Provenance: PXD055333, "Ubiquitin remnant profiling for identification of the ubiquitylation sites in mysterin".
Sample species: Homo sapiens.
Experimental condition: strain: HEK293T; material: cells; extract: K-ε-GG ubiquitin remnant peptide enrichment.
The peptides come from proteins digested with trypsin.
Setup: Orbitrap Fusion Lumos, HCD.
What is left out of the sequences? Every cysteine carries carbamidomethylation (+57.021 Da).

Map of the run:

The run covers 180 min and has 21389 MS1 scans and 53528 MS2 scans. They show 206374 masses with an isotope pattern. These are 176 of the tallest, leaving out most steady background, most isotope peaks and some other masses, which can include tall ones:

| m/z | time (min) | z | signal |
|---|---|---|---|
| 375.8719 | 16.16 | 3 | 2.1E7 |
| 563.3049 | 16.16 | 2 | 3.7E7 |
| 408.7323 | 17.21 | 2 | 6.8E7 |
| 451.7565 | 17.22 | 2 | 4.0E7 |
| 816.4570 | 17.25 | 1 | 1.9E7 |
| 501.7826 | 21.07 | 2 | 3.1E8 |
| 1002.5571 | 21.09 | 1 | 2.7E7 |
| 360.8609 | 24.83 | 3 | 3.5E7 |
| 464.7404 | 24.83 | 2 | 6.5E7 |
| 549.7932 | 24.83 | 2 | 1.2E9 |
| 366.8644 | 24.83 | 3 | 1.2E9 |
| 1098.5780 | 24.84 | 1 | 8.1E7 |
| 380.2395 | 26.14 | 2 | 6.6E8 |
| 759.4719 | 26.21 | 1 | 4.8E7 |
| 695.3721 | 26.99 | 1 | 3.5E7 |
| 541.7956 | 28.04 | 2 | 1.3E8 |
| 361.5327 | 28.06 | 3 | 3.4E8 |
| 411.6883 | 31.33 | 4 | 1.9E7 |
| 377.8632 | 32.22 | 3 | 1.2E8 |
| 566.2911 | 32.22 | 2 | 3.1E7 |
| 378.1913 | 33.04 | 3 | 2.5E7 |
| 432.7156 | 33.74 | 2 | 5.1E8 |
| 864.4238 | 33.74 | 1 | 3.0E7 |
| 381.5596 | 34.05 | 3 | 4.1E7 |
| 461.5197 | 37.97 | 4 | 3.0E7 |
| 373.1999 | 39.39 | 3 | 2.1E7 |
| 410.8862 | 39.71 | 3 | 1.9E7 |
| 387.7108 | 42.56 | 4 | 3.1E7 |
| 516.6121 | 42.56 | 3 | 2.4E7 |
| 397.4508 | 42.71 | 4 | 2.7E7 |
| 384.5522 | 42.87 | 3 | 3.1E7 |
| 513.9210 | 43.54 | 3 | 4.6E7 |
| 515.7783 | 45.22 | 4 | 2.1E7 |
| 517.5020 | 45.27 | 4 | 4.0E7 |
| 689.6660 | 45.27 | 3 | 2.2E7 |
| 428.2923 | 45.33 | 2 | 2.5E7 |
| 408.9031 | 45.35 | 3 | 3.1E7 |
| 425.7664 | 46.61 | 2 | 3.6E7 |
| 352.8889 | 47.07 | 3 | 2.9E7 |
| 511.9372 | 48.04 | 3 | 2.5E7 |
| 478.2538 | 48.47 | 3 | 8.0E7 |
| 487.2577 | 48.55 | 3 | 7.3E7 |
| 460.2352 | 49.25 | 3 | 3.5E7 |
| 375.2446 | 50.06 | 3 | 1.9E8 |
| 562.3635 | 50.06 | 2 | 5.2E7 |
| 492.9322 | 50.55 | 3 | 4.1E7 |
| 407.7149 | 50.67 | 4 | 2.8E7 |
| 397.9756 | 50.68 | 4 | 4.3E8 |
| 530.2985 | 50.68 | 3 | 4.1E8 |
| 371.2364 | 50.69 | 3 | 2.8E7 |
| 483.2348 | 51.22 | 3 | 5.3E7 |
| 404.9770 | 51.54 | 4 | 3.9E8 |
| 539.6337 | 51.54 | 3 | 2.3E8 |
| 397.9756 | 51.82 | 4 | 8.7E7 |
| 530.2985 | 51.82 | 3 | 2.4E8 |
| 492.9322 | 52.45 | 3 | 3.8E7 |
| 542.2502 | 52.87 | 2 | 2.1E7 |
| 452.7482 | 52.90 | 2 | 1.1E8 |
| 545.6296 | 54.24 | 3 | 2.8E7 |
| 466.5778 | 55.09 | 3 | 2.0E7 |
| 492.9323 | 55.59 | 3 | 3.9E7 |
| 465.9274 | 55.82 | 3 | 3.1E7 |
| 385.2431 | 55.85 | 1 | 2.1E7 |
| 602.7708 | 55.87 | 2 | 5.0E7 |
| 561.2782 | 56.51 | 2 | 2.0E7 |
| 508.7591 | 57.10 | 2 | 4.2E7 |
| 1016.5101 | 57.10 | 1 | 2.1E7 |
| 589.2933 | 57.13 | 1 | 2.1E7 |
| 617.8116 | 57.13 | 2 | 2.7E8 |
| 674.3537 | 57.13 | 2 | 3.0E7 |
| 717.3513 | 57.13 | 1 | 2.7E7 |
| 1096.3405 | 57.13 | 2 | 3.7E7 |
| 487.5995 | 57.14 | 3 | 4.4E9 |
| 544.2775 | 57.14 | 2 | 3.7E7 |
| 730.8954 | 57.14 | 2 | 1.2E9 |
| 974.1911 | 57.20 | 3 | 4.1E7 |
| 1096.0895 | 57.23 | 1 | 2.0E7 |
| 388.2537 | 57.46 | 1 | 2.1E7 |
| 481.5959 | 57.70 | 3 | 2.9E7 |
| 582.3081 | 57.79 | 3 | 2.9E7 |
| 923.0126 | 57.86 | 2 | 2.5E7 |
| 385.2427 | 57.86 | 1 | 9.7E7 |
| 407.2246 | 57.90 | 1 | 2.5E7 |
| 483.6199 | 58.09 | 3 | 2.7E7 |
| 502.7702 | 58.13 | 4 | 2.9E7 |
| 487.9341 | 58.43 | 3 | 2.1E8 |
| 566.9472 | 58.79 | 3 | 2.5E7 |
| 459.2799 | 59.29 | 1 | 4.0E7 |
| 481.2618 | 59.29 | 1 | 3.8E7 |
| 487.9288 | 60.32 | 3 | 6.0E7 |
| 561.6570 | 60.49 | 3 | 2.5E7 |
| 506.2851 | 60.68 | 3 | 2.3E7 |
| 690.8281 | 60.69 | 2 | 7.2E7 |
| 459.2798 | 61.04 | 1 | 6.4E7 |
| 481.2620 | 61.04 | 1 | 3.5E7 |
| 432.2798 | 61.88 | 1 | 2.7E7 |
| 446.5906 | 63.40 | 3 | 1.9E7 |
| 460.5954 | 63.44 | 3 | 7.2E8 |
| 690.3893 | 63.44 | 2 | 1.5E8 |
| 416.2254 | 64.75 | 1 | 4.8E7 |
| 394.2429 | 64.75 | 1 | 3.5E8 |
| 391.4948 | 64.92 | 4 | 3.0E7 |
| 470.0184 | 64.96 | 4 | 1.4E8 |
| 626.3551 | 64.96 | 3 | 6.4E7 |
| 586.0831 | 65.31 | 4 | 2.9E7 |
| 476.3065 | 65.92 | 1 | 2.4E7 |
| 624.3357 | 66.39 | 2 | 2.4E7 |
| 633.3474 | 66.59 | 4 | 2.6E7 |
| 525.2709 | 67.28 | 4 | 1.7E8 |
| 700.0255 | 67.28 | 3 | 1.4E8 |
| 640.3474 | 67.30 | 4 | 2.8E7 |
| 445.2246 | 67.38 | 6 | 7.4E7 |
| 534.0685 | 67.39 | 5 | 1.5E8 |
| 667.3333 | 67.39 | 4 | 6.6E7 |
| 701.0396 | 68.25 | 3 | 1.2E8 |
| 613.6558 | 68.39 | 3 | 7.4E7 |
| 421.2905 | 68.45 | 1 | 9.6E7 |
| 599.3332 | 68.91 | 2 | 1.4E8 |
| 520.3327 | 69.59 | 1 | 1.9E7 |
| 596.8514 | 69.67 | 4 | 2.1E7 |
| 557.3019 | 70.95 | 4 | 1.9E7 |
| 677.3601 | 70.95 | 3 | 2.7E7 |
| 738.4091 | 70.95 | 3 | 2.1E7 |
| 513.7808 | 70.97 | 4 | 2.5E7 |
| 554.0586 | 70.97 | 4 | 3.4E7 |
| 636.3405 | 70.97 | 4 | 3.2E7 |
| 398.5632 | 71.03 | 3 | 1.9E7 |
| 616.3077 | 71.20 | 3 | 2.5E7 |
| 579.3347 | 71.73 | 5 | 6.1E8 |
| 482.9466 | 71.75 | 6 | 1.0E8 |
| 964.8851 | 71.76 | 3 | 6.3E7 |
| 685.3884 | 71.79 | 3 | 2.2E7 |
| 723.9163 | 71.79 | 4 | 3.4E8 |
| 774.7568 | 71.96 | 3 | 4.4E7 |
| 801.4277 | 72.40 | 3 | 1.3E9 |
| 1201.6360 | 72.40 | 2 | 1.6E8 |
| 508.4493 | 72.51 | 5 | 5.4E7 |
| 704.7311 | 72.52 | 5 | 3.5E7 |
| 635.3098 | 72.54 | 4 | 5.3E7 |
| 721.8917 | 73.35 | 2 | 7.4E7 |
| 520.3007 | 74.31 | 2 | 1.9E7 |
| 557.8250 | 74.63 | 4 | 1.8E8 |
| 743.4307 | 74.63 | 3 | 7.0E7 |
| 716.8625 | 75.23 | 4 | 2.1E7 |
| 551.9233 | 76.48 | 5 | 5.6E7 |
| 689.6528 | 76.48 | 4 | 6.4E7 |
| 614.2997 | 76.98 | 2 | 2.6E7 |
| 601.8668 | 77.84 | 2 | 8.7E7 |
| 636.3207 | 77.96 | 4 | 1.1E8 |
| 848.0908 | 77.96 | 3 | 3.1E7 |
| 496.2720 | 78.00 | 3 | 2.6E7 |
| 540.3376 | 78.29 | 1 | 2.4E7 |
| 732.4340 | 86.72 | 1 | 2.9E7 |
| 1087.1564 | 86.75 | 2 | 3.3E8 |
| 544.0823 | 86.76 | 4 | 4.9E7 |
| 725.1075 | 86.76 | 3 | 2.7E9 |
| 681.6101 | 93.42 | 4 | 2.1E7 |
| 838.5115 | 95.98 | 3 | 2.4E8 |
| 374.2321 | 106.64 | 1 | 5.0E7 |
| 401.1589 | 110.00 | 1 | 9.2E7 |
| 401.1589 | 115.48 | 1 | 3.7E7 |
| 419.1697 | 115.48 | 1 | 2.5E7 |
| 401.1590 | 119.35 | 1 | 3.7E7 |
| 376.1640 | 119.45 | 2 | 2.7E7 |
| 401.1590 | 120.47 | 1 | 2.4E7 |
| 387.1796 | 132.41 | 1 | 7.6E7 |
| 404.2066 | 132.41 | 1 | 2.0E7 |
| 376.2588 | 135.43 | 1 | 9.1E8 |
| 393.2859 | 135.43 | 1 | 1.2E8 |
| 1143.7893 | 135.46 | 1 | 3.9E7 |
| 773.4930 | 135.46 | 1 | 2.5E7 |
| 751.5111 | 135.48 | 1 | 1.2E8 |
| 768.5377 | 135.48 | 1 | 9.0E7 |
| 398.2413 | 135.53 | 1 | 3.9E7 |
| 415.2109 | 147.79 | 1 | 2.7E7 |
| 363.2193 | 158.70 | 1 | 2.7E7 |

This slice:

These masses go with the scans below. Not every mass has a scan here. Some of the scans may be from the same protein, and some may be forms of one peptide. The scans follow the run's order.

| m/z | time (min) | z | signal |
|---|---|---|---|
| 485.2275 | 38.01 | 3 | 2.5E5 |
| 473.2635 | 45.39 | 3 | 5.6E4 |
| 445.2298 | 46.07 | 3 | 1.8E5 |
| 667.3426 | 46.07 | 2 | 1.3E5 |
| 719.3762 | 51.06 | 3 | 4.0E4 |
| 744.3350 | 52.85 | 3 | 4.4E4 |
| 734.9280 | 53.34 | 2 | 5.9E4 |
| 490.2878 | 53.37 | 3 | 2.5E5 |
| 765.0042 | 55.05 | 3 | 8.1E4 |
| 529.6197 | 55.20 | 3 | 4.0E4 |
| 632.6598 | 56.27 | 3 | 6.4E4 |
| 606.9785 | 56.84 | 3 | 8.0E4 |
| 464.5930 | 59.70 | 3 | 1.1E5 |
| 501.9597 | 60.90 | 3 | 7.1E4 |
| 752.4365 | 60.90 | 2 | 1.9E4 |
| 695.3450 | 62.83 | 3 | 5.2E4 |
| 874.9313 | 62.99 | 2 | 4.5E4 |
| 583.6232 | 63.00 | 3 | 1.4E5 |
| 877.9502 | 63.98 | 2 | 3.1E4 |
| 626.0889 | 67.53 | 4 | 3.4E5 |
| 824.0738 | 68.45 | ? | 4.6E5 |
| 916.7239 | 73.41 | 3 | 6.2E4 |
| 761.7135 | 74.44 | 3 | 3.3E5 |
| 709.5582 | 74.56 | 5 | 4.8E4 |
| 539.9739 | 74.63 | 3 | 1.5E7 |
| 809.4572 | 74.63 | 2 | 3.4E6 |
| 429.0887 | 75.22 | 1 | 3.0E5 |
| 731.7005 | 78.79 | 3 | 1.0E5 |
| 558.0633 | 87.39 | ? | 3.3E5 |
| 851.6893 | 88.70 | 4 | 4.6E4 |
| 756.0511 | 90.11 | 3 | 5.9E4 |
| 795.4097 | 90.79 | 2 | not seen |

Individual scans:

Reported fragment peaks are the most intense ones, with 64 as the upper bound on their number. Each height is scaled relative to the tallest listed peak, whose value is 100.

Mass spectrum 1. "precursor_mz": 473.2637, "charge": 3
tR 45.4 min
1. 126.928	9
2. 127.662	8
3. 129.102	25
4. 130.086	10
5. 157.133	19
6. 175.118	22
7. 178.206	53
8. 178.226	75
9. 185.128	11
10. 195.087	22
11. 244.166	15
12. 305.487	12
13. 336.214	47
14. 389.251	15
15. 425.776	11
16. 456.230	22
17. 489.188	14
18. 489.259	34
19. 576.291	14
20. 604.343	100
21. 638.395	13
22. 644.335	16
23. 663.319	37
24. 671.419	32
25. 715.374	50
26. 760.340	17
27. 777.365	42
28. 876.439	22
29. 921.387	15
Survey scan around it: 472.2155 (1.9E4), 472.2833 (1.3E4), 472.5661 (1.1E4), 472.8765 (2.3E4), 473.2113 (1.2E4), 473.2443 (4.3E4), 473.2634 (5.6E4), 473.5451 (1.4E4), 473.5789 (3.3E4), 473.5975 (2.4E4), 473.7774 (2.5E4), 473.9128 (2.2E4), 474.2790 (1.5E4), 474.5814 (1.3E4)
Fragment ions: 175.118 [y1], 389.251 [y3], 604.343 [y5], 644.335 [b5], 715.374 [b6]
Best candidate: K[GG]LSSNAVSQITR
Confidence: probable, 90%

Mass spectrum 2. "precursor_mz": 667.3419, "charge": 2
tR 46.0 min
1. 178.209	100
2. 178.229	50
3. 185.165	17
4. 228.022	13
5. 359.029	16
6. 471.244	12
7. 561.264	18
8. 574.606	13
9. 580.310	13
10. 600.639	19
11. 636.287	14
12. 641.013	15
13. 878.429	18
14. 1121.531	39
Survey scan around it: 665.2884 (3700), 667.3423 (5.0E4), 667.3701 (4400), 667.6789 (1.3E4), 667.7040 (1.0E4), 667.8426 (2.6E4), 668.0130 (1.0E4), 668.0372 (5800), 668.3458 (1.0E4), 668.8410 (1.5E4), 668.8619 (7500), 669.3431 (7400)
Fragment ions: 636.287 [y6], 878.429 [y7], 1121.531 [y9], 561.264 [y9²⁺], 185.165 [a2]
Best candidate: VLGWK[GG]DGESTK
Confidence: probable, 90%

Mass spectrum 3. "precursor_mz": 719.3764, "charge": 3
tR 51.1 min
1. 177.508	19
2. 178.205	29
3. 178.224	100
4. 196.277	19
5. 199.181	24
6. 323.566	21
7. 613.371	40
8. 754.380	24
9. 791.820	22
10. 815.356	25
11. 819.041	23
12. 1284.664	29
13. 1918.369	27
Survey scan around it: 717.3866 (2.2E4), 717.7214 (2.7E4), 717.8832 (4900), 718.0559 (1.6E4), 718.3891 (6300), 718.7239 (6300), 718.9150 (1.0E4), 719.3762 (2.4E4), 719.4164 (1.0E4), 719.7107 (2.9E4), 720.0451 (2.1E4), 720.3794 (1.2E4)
Fragment ions: 613.371 [y5], 1284.664 [y10], 199.181 [a2]
Best candidate: LLQTTNNSPMNSK[GG]PQQIK
Confidence: possible, 60%

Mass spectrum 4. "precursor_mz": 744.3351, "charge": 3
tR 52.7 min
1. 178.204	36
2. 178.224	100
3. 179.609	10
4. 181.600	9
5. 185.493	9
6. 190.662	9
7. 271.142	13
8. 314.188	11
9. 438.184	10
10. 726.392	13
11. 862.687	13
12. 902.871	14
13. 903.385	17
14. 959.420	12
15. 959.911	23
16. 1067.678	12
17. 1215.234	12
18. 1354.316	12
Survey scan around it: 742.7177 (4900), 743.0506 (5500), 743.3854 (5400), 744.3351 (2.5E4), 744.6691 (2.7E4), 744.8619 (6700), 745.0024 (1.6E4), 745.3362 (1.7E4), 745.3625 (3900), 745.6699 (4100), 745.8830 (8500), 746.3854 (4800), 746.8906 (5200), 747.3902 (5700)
Fragment ions: 438.184 [y3], 902.871 [y15²⁺], 959.420 [y16²⁺], 314.188 [b2]
Best candidate: AK[GG]LAEQAERYDDM[Oxidation]AACMK
Confidence: possible, 55%

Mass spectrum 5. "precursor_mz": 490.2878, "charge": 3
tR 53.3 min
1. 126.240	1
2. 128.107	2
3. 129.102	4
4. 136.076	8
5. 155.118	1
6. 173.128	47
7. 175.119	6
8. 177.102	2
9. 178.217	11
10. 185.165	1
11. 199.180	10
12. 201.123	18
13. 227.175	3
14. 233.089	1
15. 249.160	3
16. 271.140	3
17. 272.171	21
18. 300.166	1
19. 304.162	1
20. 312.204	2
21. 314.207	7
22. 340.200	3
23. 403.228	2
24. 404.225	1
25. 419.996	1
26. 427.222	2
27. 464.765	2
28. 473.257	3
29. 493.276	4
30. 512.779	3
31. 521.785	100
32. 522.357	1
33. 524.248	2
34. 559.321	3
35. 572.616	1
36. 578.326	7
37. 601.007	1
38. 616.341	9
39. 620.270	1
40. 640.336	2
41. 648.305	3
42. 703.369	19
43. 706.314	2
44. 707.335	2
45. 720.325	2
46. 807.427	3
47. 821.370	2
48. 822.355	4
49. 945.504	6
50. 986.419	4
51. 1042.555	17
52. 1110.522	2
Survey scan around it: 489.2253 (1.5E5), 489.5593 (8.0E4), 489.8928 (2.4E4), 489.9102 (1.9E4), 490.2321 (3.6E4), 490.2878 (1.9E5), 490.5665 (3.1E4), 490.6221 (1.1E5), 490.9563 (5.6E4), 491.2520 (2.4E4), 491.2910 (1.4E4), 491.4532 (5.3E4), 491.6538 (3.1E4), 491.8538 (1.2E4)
Fragment ions: 175.119 [y1], 304.162 [y2], 403.228 [y3], 559.321 [y5], 616.341 [y6], 703.369 [y7], 945.504 [y8], 473.257 [y8²⁺], 1042.555 [y9], 521.785 [y9²⁺], 578.326 [y10²⁺], 201.123 [b2], 314.207 [b3], 300.166 [y6-NH3²⁺], 512.779 [y9-H2O²⁺], 173.128 [a2], 199.180 [int. LL-CO], 227.175 [int. LL], 312.204 [int. PK[GG]-CO], 340.200 [int. PK[GG]], 640.336 [int. PK[GG]SGGV]
Best candidate: TVLLPK[GG]SGGVVER
Confidence: confident, 99%

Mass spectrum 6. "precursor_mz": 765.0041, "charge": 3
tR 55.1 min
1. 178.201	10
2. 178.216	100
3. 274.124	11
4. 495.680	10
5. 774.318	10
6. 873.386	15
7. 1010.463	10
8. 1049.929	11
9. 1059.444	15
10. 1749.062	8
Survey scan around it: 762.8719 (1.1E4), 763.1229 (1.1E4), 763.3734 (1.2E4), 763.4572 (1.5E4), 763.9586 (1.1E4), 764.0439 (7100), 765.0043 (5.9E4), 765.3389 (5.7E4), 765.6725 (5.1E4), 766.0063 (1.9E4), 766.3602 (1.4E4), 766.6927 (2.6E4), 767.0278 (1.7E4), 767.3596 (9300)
Fragment ions: 774.318 [y6], 873.386 [y7], 1059.444 [y9], 1010.463 [y16²⁺], 274.124 [b2]
Best candidate: LCFK[GG]ENAEQGEVDMESHR
Confidence: possible, 60%

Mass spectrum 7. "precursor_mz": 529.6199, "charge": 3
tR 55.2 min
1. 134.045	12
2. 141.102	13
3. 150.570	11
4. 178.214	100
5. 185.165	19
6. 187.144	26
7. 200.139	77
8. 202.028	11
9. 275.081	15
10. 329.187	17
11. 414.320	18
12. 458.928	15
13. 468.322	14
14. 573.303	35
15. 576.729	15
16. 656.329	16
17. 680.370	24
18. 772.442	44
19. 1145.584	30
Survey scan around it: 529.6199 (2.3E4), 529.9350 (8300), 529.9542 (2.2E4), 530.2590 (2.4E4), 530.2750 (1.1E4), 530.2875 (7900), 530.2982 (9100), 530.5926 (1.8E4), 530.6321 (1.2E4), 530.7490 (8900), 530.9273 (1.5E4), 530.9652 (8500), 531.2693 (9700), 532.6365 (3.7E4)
Fragment ions: 772.442 [y6], 1145.584 [y9], 573.303 [y9²⁺], 680.370 [y11²⁺], 329.187 [b3], 200.139 [a2]
Best candidate: NITINCVK[GG]GINAR
Confidence: probable, 90%

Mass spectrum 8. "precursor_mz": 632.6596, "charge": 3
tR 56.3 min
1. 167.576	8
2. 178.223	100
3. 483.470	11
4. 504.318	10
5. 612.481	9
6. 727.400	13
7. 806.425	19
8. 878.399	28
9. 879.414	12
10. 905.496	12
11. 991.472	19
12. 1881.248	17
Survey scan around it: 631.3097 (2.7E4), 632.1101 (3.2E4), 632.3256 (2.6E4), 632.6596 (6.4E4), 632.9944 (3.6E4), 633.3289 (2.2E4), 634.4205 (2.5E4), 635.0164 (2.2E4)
Fragment ions: 806.425 [y6], 905.496 [y7], 878.399 [b7], 991.472 [b8]
Best candidate: SRYEQVDLVGK[GG]MTQK
Confidence: possible, 55%

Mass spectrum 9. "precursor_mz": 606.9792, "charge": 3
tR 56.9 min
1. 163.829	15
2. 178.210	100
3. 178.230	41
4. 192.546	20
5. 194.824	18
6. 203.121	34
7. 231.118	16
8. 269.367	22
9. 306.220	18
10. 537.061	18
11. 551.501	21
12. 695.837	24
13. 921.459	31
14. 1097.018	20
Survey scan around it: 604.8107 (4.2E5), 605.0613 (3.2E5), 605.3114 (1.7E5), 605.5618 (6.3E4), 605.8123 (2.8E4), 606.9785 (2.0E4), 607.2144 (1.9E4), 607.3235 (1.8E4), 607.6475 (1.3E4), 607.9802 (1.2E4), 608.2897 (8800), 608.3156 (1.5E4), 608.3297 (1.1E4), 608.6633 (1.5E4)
Fragment ions: 921.459 [y7], 695.837 [y12²⁺], 231.118 [b2], 203.121 [a2]
Best candidate: VMVVGPTDVGK[GG]STVCR
Confidence: possible, 60%

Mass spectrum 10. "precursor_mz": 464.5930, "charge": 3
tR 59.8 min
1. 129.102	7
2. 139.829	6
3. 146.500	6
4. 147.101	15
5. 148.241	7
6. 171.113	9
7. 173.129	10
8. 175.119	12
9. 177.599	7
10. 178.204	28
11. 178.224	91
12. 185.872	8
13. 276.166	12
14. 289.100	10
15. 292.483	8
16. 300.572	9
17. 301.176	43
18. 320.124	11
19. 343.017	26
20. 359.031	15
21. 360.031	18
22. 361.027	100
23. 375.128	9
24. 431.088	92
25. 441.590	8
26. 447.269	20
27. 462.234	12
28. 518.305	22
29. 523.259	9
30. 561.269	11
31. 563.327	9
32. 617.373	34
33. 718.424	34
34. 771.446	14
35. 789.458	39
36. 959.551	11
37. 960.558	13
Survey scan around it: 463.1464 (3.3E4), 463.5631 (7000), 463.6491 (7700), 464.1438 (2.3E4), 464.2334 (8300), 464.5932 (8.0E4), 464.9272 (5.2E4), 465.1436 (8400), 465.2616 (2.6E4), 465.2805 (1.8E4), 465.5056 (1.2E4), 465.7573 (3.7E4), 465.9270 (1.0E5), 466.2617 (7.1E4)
Fragment ions: 175.119 [y1], 276.166 [y2], 518.305 [y3], 617.373 [y4], 718.424 [y5], 789.458 [y6], 171.113 [b2], 771.446 [y6-H2O], 320.124 [int. GDF]
Best candidate: IGDFGLATVK[GG]TR
Confidence: confident, 99%

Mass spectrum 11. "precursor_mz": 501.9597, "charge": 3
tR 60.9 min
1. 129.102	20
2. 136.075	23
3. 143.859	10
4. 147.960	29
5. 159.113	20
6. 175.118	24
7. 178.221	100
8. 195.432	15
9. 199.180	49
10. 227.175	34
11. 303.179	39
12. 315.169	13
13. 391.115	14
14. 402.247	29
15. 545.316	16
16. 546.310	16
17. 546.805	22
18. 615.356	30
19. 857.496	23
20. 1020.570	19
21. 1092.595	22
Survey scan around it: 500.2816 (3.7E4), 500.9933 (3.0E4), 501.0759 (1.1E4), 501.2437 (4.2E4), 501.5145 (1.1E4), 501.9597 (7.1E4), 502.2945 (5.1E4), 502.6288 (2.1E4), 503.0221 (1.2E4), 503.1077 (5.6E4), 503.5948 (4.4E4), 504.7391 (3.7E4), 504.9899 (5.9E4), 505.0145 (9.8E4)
Fragment ions: 175.118 [y1], 303.179 [y3], 402.247 [y4], 615.356 [y6], 857.496 [y7], 1020.570 [y8], 546.310 [y9²⁺], 227.175 [b2], 199.180 [a2], 136.075 [imm Y]
Best candidate: LLSVAYK[GG]NVVGAR
Confidence: confident, 99%

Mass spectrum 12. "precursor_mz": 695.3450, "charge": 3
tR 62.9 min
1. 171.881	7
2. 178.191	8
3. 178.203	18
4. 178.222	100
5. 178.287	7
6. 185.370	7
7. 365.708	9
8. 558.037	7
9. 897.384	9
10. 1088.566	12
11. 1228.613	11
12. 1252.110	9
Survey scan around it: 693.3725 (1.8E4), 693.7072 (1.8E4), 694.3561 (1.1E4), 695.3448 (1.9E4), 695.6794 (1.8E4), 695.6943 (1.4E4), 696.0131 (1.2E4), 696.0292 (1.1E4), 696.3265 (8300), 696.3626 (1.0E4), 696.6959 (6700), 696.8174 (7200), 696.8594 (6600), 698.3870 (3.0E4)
Fragment ions: 1088.566 [y9], 897.384 [b8]
Best candidate: DHASIQMNVAEVDK[GG]VTGR
Confidence: possible, 60%

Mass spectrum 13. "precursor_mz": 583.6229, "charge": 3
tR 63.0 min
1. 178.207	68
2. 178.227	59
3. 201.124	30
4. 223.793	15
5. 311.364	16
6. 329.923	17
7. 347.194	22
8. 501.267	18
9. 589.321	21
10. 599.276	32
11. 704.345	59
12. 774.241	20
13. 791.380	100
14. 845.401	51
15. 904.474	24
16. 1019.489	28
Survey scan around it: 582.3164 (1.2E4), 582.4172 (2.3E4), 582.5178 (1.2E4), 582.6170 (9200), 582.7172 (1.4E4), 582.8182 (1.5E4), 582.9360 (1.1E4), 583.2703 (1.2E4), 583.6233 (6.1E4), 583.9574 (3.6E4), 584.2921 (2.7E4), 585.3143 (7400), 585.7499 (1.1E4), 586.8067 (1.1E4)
Fragment ions: 347.194 [y3], 589.321 [y5], 704.345 [y6], 791.380 [y7], 904.474 [y8], 1019.489 [y9], 845.401 [b7], 599.276 [b5-H2O], 201.124 [int. LS]
Best candidate: EK[GG]GSTLDLSDLEAEK
Confidence: probable, 90%

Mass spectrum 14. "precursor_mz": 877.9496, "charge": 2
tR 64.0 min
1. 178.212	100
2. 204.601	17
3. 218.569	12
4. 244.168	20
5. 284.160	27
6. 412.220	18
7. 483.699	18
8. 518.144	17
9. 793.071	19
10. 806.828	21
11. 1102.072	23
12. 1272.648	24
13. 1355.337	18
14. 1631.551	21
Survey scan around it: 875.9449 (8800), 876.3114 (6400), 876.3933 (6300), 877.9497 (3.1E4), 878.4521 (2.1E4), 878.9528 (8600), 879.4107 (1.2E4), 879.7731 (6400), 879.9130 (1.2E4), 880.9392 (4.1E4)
Fragment ions: 244.168 [y2], 1272.648 [y11], 284.160 [b3], 412.220 [b4]
Best candidate: [Acetyl]-AAVQAAEVK[GG]VDGSEPK
Confidence: probable, 90%

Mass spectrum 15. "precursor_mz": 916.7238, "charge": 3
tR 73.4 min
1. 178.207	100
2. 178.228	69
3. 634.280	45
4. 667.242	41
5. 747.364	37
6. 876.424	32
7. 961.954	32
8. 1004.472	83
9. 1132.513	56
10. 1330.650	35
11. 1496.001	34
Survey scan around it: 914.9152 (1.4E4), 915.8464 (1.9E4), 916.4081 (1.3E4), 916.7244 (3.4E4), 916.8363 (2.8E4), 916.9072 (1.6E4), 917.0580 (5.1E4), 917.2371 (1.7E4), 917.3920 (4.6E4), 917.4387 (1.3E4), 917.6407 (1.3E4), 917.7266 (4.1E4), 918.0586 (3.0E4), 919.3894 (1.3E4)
Fragment ions: 634.280 [y5], 747.364 [y6], 1004.472 [y9], 1132.513 [y10], 667.242 [b6]
Best candidate: YDDMAACMK[GG]SVTEQGAELSNEER
Confidence: possible, 60%

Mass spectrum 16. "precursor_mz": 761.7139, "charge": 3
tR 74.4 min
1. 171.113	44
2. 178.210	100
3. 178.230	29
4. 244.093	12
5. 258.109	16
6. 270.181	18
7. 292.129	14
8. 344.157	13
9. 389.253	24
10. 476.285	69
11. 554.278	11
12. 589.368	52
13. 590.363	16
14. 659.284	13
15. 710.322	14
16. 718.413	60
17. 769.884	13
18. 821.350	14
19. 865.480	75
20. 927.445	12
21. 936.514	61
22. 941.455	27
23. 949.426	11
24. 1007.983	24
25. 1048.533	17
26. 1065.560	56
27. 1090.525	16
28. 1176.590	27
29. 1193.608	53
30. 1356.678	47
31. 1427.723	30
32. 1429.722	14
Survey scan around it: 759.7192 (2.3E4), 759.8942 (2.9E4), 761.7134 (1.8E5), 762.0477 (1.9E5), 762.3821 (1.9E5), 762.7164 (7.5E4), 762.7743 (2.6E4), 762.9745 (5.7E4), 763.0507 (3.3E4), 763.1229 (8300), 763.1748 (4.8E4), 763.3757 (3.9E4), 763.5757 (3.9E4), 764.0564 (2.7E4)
Fragment ions: 389.253 [y2], 476.285 [y3], 589.368 [y4], 718.413 [y5], 865.480 [y6], 936.514 [y7], 1065.560 [y8], 1193.608 [y9], 1356.678 [y10], 1427.723 [y11], 171.113 [b2], 270.181 [b3], 927.445 [b9], 1090.525 [b10], 1048.533 [y8-NH3], 1176.590 [y9-NH3], 769.884 [y12-NH3²⁺], 941.455 [y15-NH3²⁺], 244.093 [int. DQ], 258.109 [int. QE], 292.129 [int. YQ], 344.157 [int. QSQ]
Best candidate: GIVDQSQQAYQEAFEISK[GG]K
Confidence: confident, 99%

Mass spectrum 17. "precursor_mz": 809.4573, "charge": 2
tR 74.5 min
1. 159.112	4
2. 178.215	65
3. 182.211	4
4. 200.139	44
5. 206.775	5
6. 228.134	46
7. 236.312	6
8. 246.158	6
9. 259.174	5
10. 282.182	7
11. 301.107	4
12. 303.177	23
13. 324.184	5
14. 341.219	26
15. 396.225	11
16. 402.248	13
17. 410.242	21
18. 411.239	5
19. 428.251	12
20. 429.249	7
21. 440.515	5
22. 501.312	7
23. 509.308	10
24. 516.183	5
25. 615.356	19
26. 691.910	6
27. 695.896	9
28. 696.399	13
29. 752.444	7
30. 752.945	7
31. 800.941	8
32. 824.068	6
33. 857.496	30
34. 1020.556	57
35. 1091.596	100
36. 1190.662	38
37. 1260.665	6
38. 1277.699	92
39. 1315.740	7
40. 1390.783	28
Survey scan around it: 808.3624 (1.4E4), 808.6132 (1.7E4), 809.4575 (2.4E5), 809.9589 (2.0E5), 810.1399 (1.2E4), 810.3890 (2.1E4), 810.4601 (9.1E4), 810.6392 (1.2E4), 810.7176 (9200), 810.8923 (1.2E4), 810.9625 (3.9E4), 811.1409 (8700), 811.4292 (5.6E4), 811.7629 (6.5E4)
Relative to scan 11, this peptide measures about 114.04 Da heavier. Recurring here: that scan's y3, y4, y6, y7 and y8. Moved by the same mass: that scan's b2 to 341.219 (b3 here).
Fragment ions: 246.158 [y2], 303.177 [y3], 402.248 [y4], 501.312 [y5], 615.356 [y6], 857.496 [y7], 429.249 [y7²⁺], 1020.556 [y8], 1091.596 [y9], 1190.662 [y10], 1277.699 [y11], 1390.783 [y12], 695.896 [y12²⁺], 752.444 [y13²⁺], 228.134 [b2], 341.219 [b3], 428.251 [b4], 1315.740 [b11], 1260.665 [y11-NH3], 410.242 [b4-H2O], 509.308 [b5-H2O], 200.139 [a2], 800.941 [prec-NH3²⁺], 696.399 [y12²⁺ 13C], 752.945 [y13²⁺ 13C]
Best candidate: NLLSVAYK[GG]NVVGAR
Confidence: confident, 99%

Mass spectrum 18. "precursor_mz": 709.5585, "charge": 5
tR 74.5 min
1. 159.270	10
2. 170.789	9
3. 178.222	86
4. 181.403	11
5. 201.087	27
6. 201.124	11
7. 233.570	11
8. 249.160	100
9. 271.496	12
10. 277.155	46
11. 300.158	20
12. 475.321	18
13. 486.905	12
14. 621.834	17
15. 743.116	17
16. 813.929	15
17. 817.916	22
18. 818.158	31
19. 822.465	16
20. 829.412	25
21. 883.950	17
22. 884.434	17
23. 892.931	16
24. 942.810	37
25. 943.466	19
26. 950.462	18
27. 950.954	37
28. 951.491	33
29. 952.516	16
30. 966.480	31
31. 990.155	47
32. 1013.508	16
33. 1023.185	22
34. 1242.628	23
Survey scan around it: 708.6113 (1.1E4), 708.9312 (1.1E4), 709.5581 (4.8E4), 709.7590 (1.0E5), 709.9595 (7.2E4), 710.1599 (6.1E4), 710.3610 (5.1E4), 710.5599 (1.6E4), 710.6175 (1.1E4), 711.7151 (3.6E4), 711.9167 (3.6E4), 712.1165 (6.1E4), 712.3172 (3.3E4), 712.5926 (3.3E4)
Fragment ions: 475.321 [y4], 822.465 [y7], 1242.628 [y10], 621.834 [y10²⁺], 892.931 [y15²⁺], 950.462 [y16²⁺], 942.810 [y24³⁺], 966.480 [y25³⁺], 990.155 [y26³⁺], 1023.185 [y27³⁺], 277.155 [b2], 883.950 [y15-H2O²⁺], 884.434 [y15-NH3²⁺], 813.929 [b15-H2O²⁺], 249.160 [a2], 201.087 [int. AE], 201.124 [int. IS], 300.158 [int. AEV]
Best candidate: YLAEVAAGDDK[GG]KGIVDQSQQAYQEAFEISKK
Confidence: possible, 45%
Not ruled out: YLAEVAAGDDKK[GG]GIVDQSQQAYQEAFEISKK [possible, 45%]
Positional isomers that this scan does not fully resolve.

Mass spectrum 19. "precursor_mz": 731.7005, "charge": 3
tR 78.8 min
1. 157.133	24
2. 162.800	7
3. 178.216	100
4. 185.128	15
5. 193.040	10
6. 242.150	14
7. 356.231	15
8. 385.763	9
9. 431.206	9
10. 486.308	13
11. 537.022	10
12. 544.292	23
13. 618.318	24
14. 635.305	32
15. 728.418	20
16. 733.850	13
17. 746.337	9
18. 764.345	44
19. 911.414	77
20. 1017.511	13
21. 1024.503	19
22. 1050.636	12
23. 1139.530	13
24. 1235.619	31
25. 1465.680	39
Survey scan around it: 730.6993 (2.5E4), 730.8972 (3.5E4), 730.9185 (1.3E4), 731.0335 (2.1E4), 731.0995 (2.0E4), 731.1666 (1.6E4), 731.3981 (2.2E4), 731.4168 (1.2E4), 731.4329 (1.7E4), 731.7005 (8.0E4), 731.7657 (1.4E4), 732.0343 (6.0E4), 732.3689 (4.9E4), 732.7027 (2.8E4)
Fragment ions: 635.305 [y5], 764.345 [y6], 911.414 [y7], 1024.503 [y8], 1465.680 [y12], 185.128 [b2], 242.150 [b3], 728.418 [b6], 746.337 [y6-H2O], 157.133 [a2], 356.231 [int. K[GG]L], 431.206 [int. GMK[GG]], 544.292 [int. LGMK[GG]]
Best candidate: ALGMK[GG]LPETNLFETEETR
Confidence: probable, 90%

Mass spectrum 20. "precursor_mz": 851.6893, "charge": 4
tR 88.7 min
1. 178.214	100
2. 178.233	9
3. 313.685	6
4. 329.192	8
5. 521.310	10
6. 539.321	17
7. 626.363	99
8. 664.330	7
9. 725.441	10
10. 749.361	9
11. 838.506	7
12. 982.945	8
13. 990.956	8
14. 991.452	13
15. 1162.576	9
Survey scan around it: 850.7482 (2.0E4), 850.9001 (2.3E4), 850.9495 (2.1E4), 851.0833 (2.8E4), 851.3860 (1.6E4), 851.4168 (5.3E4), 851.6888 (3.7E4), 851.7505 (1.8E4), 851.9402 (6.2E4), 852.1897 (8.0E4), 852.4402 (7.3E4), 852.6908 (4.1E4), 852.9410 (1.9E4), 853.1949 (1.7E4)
Fragment ions: 329.192 [y3], 626.363 [y6], 313.685 [y6²⁺], 725.441 [y7], 838.506 [y8], 539.321 [b6], 521.310 [b6-H2O]
Best candidate: VGAPTIPDSCLPLGMSQEDNQLK[GG]LVPVTPGR
Confidence: possible, 60%

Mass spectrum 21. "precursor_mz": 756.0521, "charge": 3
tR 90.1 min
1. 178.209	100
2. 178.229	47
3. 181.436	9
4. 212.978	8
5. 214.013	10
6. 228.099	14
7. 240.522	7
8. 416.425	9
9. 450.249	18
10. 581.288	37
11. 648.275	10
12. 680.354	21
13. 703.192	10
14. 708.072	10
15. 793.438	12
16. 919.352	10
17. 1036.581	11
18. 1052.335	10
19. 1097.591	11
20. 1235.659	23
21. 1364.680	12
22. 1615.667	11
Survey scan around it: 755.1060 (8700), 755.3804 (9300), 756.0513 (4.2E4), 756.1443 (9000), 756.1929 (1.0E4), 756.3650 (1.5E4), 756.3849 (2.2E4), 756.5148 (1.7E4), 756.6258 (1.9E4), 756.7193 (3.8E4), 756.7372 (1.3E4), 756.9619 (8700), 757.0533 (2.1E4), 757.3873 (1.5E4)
Fragment ions: 450.249 [y3], 581.288 [y4], 680.354 [y5], 793.438 [y6], 1235.659 [y9], 228.099 [b3-H2O]
Best candidate: GSTLDLSDLEAEK[GG]LVMFQR
Confidence: probable, 90%

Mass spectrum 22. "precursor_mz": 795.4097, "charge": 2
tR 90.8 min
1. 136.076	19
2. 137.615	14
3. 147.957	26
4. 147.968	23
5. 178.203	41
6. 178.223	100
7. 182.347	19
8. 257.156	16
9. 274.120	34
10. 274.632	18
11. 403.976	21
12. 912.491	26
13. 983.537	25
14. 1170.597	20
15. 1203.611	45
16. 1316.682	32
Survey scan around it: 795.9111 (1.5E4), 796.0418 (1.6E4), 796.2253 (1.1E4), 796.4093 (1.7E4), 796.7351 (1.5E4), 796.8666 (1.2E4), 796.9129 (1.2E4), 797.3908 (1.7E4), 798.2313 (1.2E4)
Fragment ions: 912.491 [y7], 983.537 [y8], 1203.611 [y10], 1316.682 [y11], 274.120 [b2], 136.076 [imm Y]
Best candidate: SWLGYAQGYLLYR
Confidence: probable, 90%

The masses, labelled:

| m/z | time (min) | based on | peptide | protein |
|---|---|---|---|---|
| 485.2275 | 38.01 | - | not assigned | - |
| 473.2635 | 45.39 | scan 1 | K[GG]LSSNAVSQITR | DDX50 |
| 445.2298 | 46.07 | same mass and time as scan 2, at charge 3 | VLGWK[GG]DGESTK | MYCBP2 |
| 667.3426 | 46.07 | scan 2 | VLGWK[GG]DGESTK | MYCBP2 |
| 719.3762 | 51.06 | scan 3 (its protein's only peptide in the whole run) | LLQTTNNSPMNSK[GG]PQQIK (uncertain) | GTPBP1, if the peptide is right (rests on one peptide) |
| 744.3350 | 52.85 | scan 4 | AK[GG]LAEQAERYDDM[Oxidation]AACMK (uncertain) | YWHAZ, if the peptide is right |
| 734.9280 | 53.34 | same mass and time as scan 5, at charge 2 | TVLLPK[GG]SGGVVER | CLP1 |
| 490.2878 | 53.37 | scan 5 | TVLLPK[GG]SGGVVER | CLP1 |
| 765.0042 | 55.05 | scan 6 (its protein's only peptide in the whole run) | LCFK[GG]ENAEQGEVDMESHR (uncertain) | CD99, if the peptide is right (rests on one peptide) |
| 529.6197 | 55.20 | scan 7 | NITINCVK[GG]GINAR | MYCBP2 |
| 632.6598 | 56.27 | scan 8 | SRYEQVDLVGK[GG]MTQK (uncertain) | DDX50, if the peptide is right |
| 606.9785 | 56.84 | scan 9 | VMVVGPTDVGK[GG]STVCR (uncertain) | CLP1, if the peptide is right |
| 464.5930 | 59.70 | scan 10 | IGDFGLATVK[GG]TR | ARAF |
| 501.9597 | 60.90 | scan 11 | LLSVAYK[GG]NVVGAR | YWHAZ (or a close relative) |
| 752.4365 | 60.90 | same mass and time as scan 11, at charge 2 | LLSVAYK[GG]NVVGAR | YWHAZ (or a close relative) |
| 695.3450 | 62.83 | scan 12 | DHASIQMNVAEVDK[GG]VTGR (uncertain) | RPS21, if the peptide is right |
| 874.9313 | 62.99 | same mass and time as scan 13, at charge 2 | EK[GG]GSTLDLSDLEAEK | SCD |
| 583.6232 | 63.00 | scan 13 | EK[GG]GSTLDLSDLEAEK | SCD |
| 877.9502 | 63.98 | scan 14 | [Acetyl]-AAVQAAEVK[GG]VDGSEPK | KARS1 |
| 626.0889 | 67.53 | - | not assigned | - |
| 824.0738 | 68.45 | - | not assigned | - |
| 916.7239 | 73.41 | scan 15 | YDDMAACMK[GG]SVTEQGAELSNEER (uncertain) | YWHAZ, if the peptide is right |
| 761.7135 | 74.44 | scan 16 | GIVDQSQQAYQEAFEISK[GG]K | YWHAZ |
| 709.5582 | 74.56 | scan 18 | YLAEVAAGDDK[GG]KGIVDQSQQAYQEAFEISKK (site uncertain) | YWHAZ |
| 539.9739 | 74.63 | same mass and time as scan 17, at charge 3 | NLLSVAYK[GG]NVVGAR | YWHAZ (or a close relative) |
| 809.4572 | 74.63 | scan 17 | NLLSVAYK[GG]NVVGAR | YWHAZ (or a close relative) |
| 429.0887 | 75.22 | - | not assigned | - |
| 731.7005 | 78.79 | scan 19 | ALGMK[GG]LPETNLFETEETR | KARS1 |
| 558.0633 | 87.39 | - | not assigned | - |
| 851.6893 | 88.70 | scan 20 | VGAPTIPDSCLPLGMSQEDNQLK[GG]LVPVTPGR (uncertain) | CLP1, if the peptide is right |
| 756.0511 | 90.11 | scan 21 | GSTLDLSDLEAEK[GG]LVMFQR | SCD |
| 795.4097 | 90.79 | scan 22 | SWLGYAQGYLLYR | MYCBP2 |

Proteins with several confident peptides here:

- Scans 2, 7 and 22: 3 peptides of E3 ubiquitin-protein ligase MYCBP2 (MYCBP2, O75592). These scans cover residues 414-426, 3781-3793 and 3869-3879 of its 4678 residues.
- Scans 11, 16, 17 and 18: 4 peptides of 14-3-3 protein zeta/delta (YWHAZ, P63104). These scans cover residues 42-55 and 128-158 of its 245 residues. 2 of the peptides could also come from a close relative. Scans 4 and 15 may belong here too.
- Scans 13 and 21: 2 peptides of Stearoyl-CoA desaturase (SCD, O00767). These scans cover residues 195-215 of its 359 residues.
- Scans 14 and 19: 2 peptides of Lysine--tRNA ligase (KARS1, Q15046). These scans cover residues 2-17 and 403-420 of its 597 residues.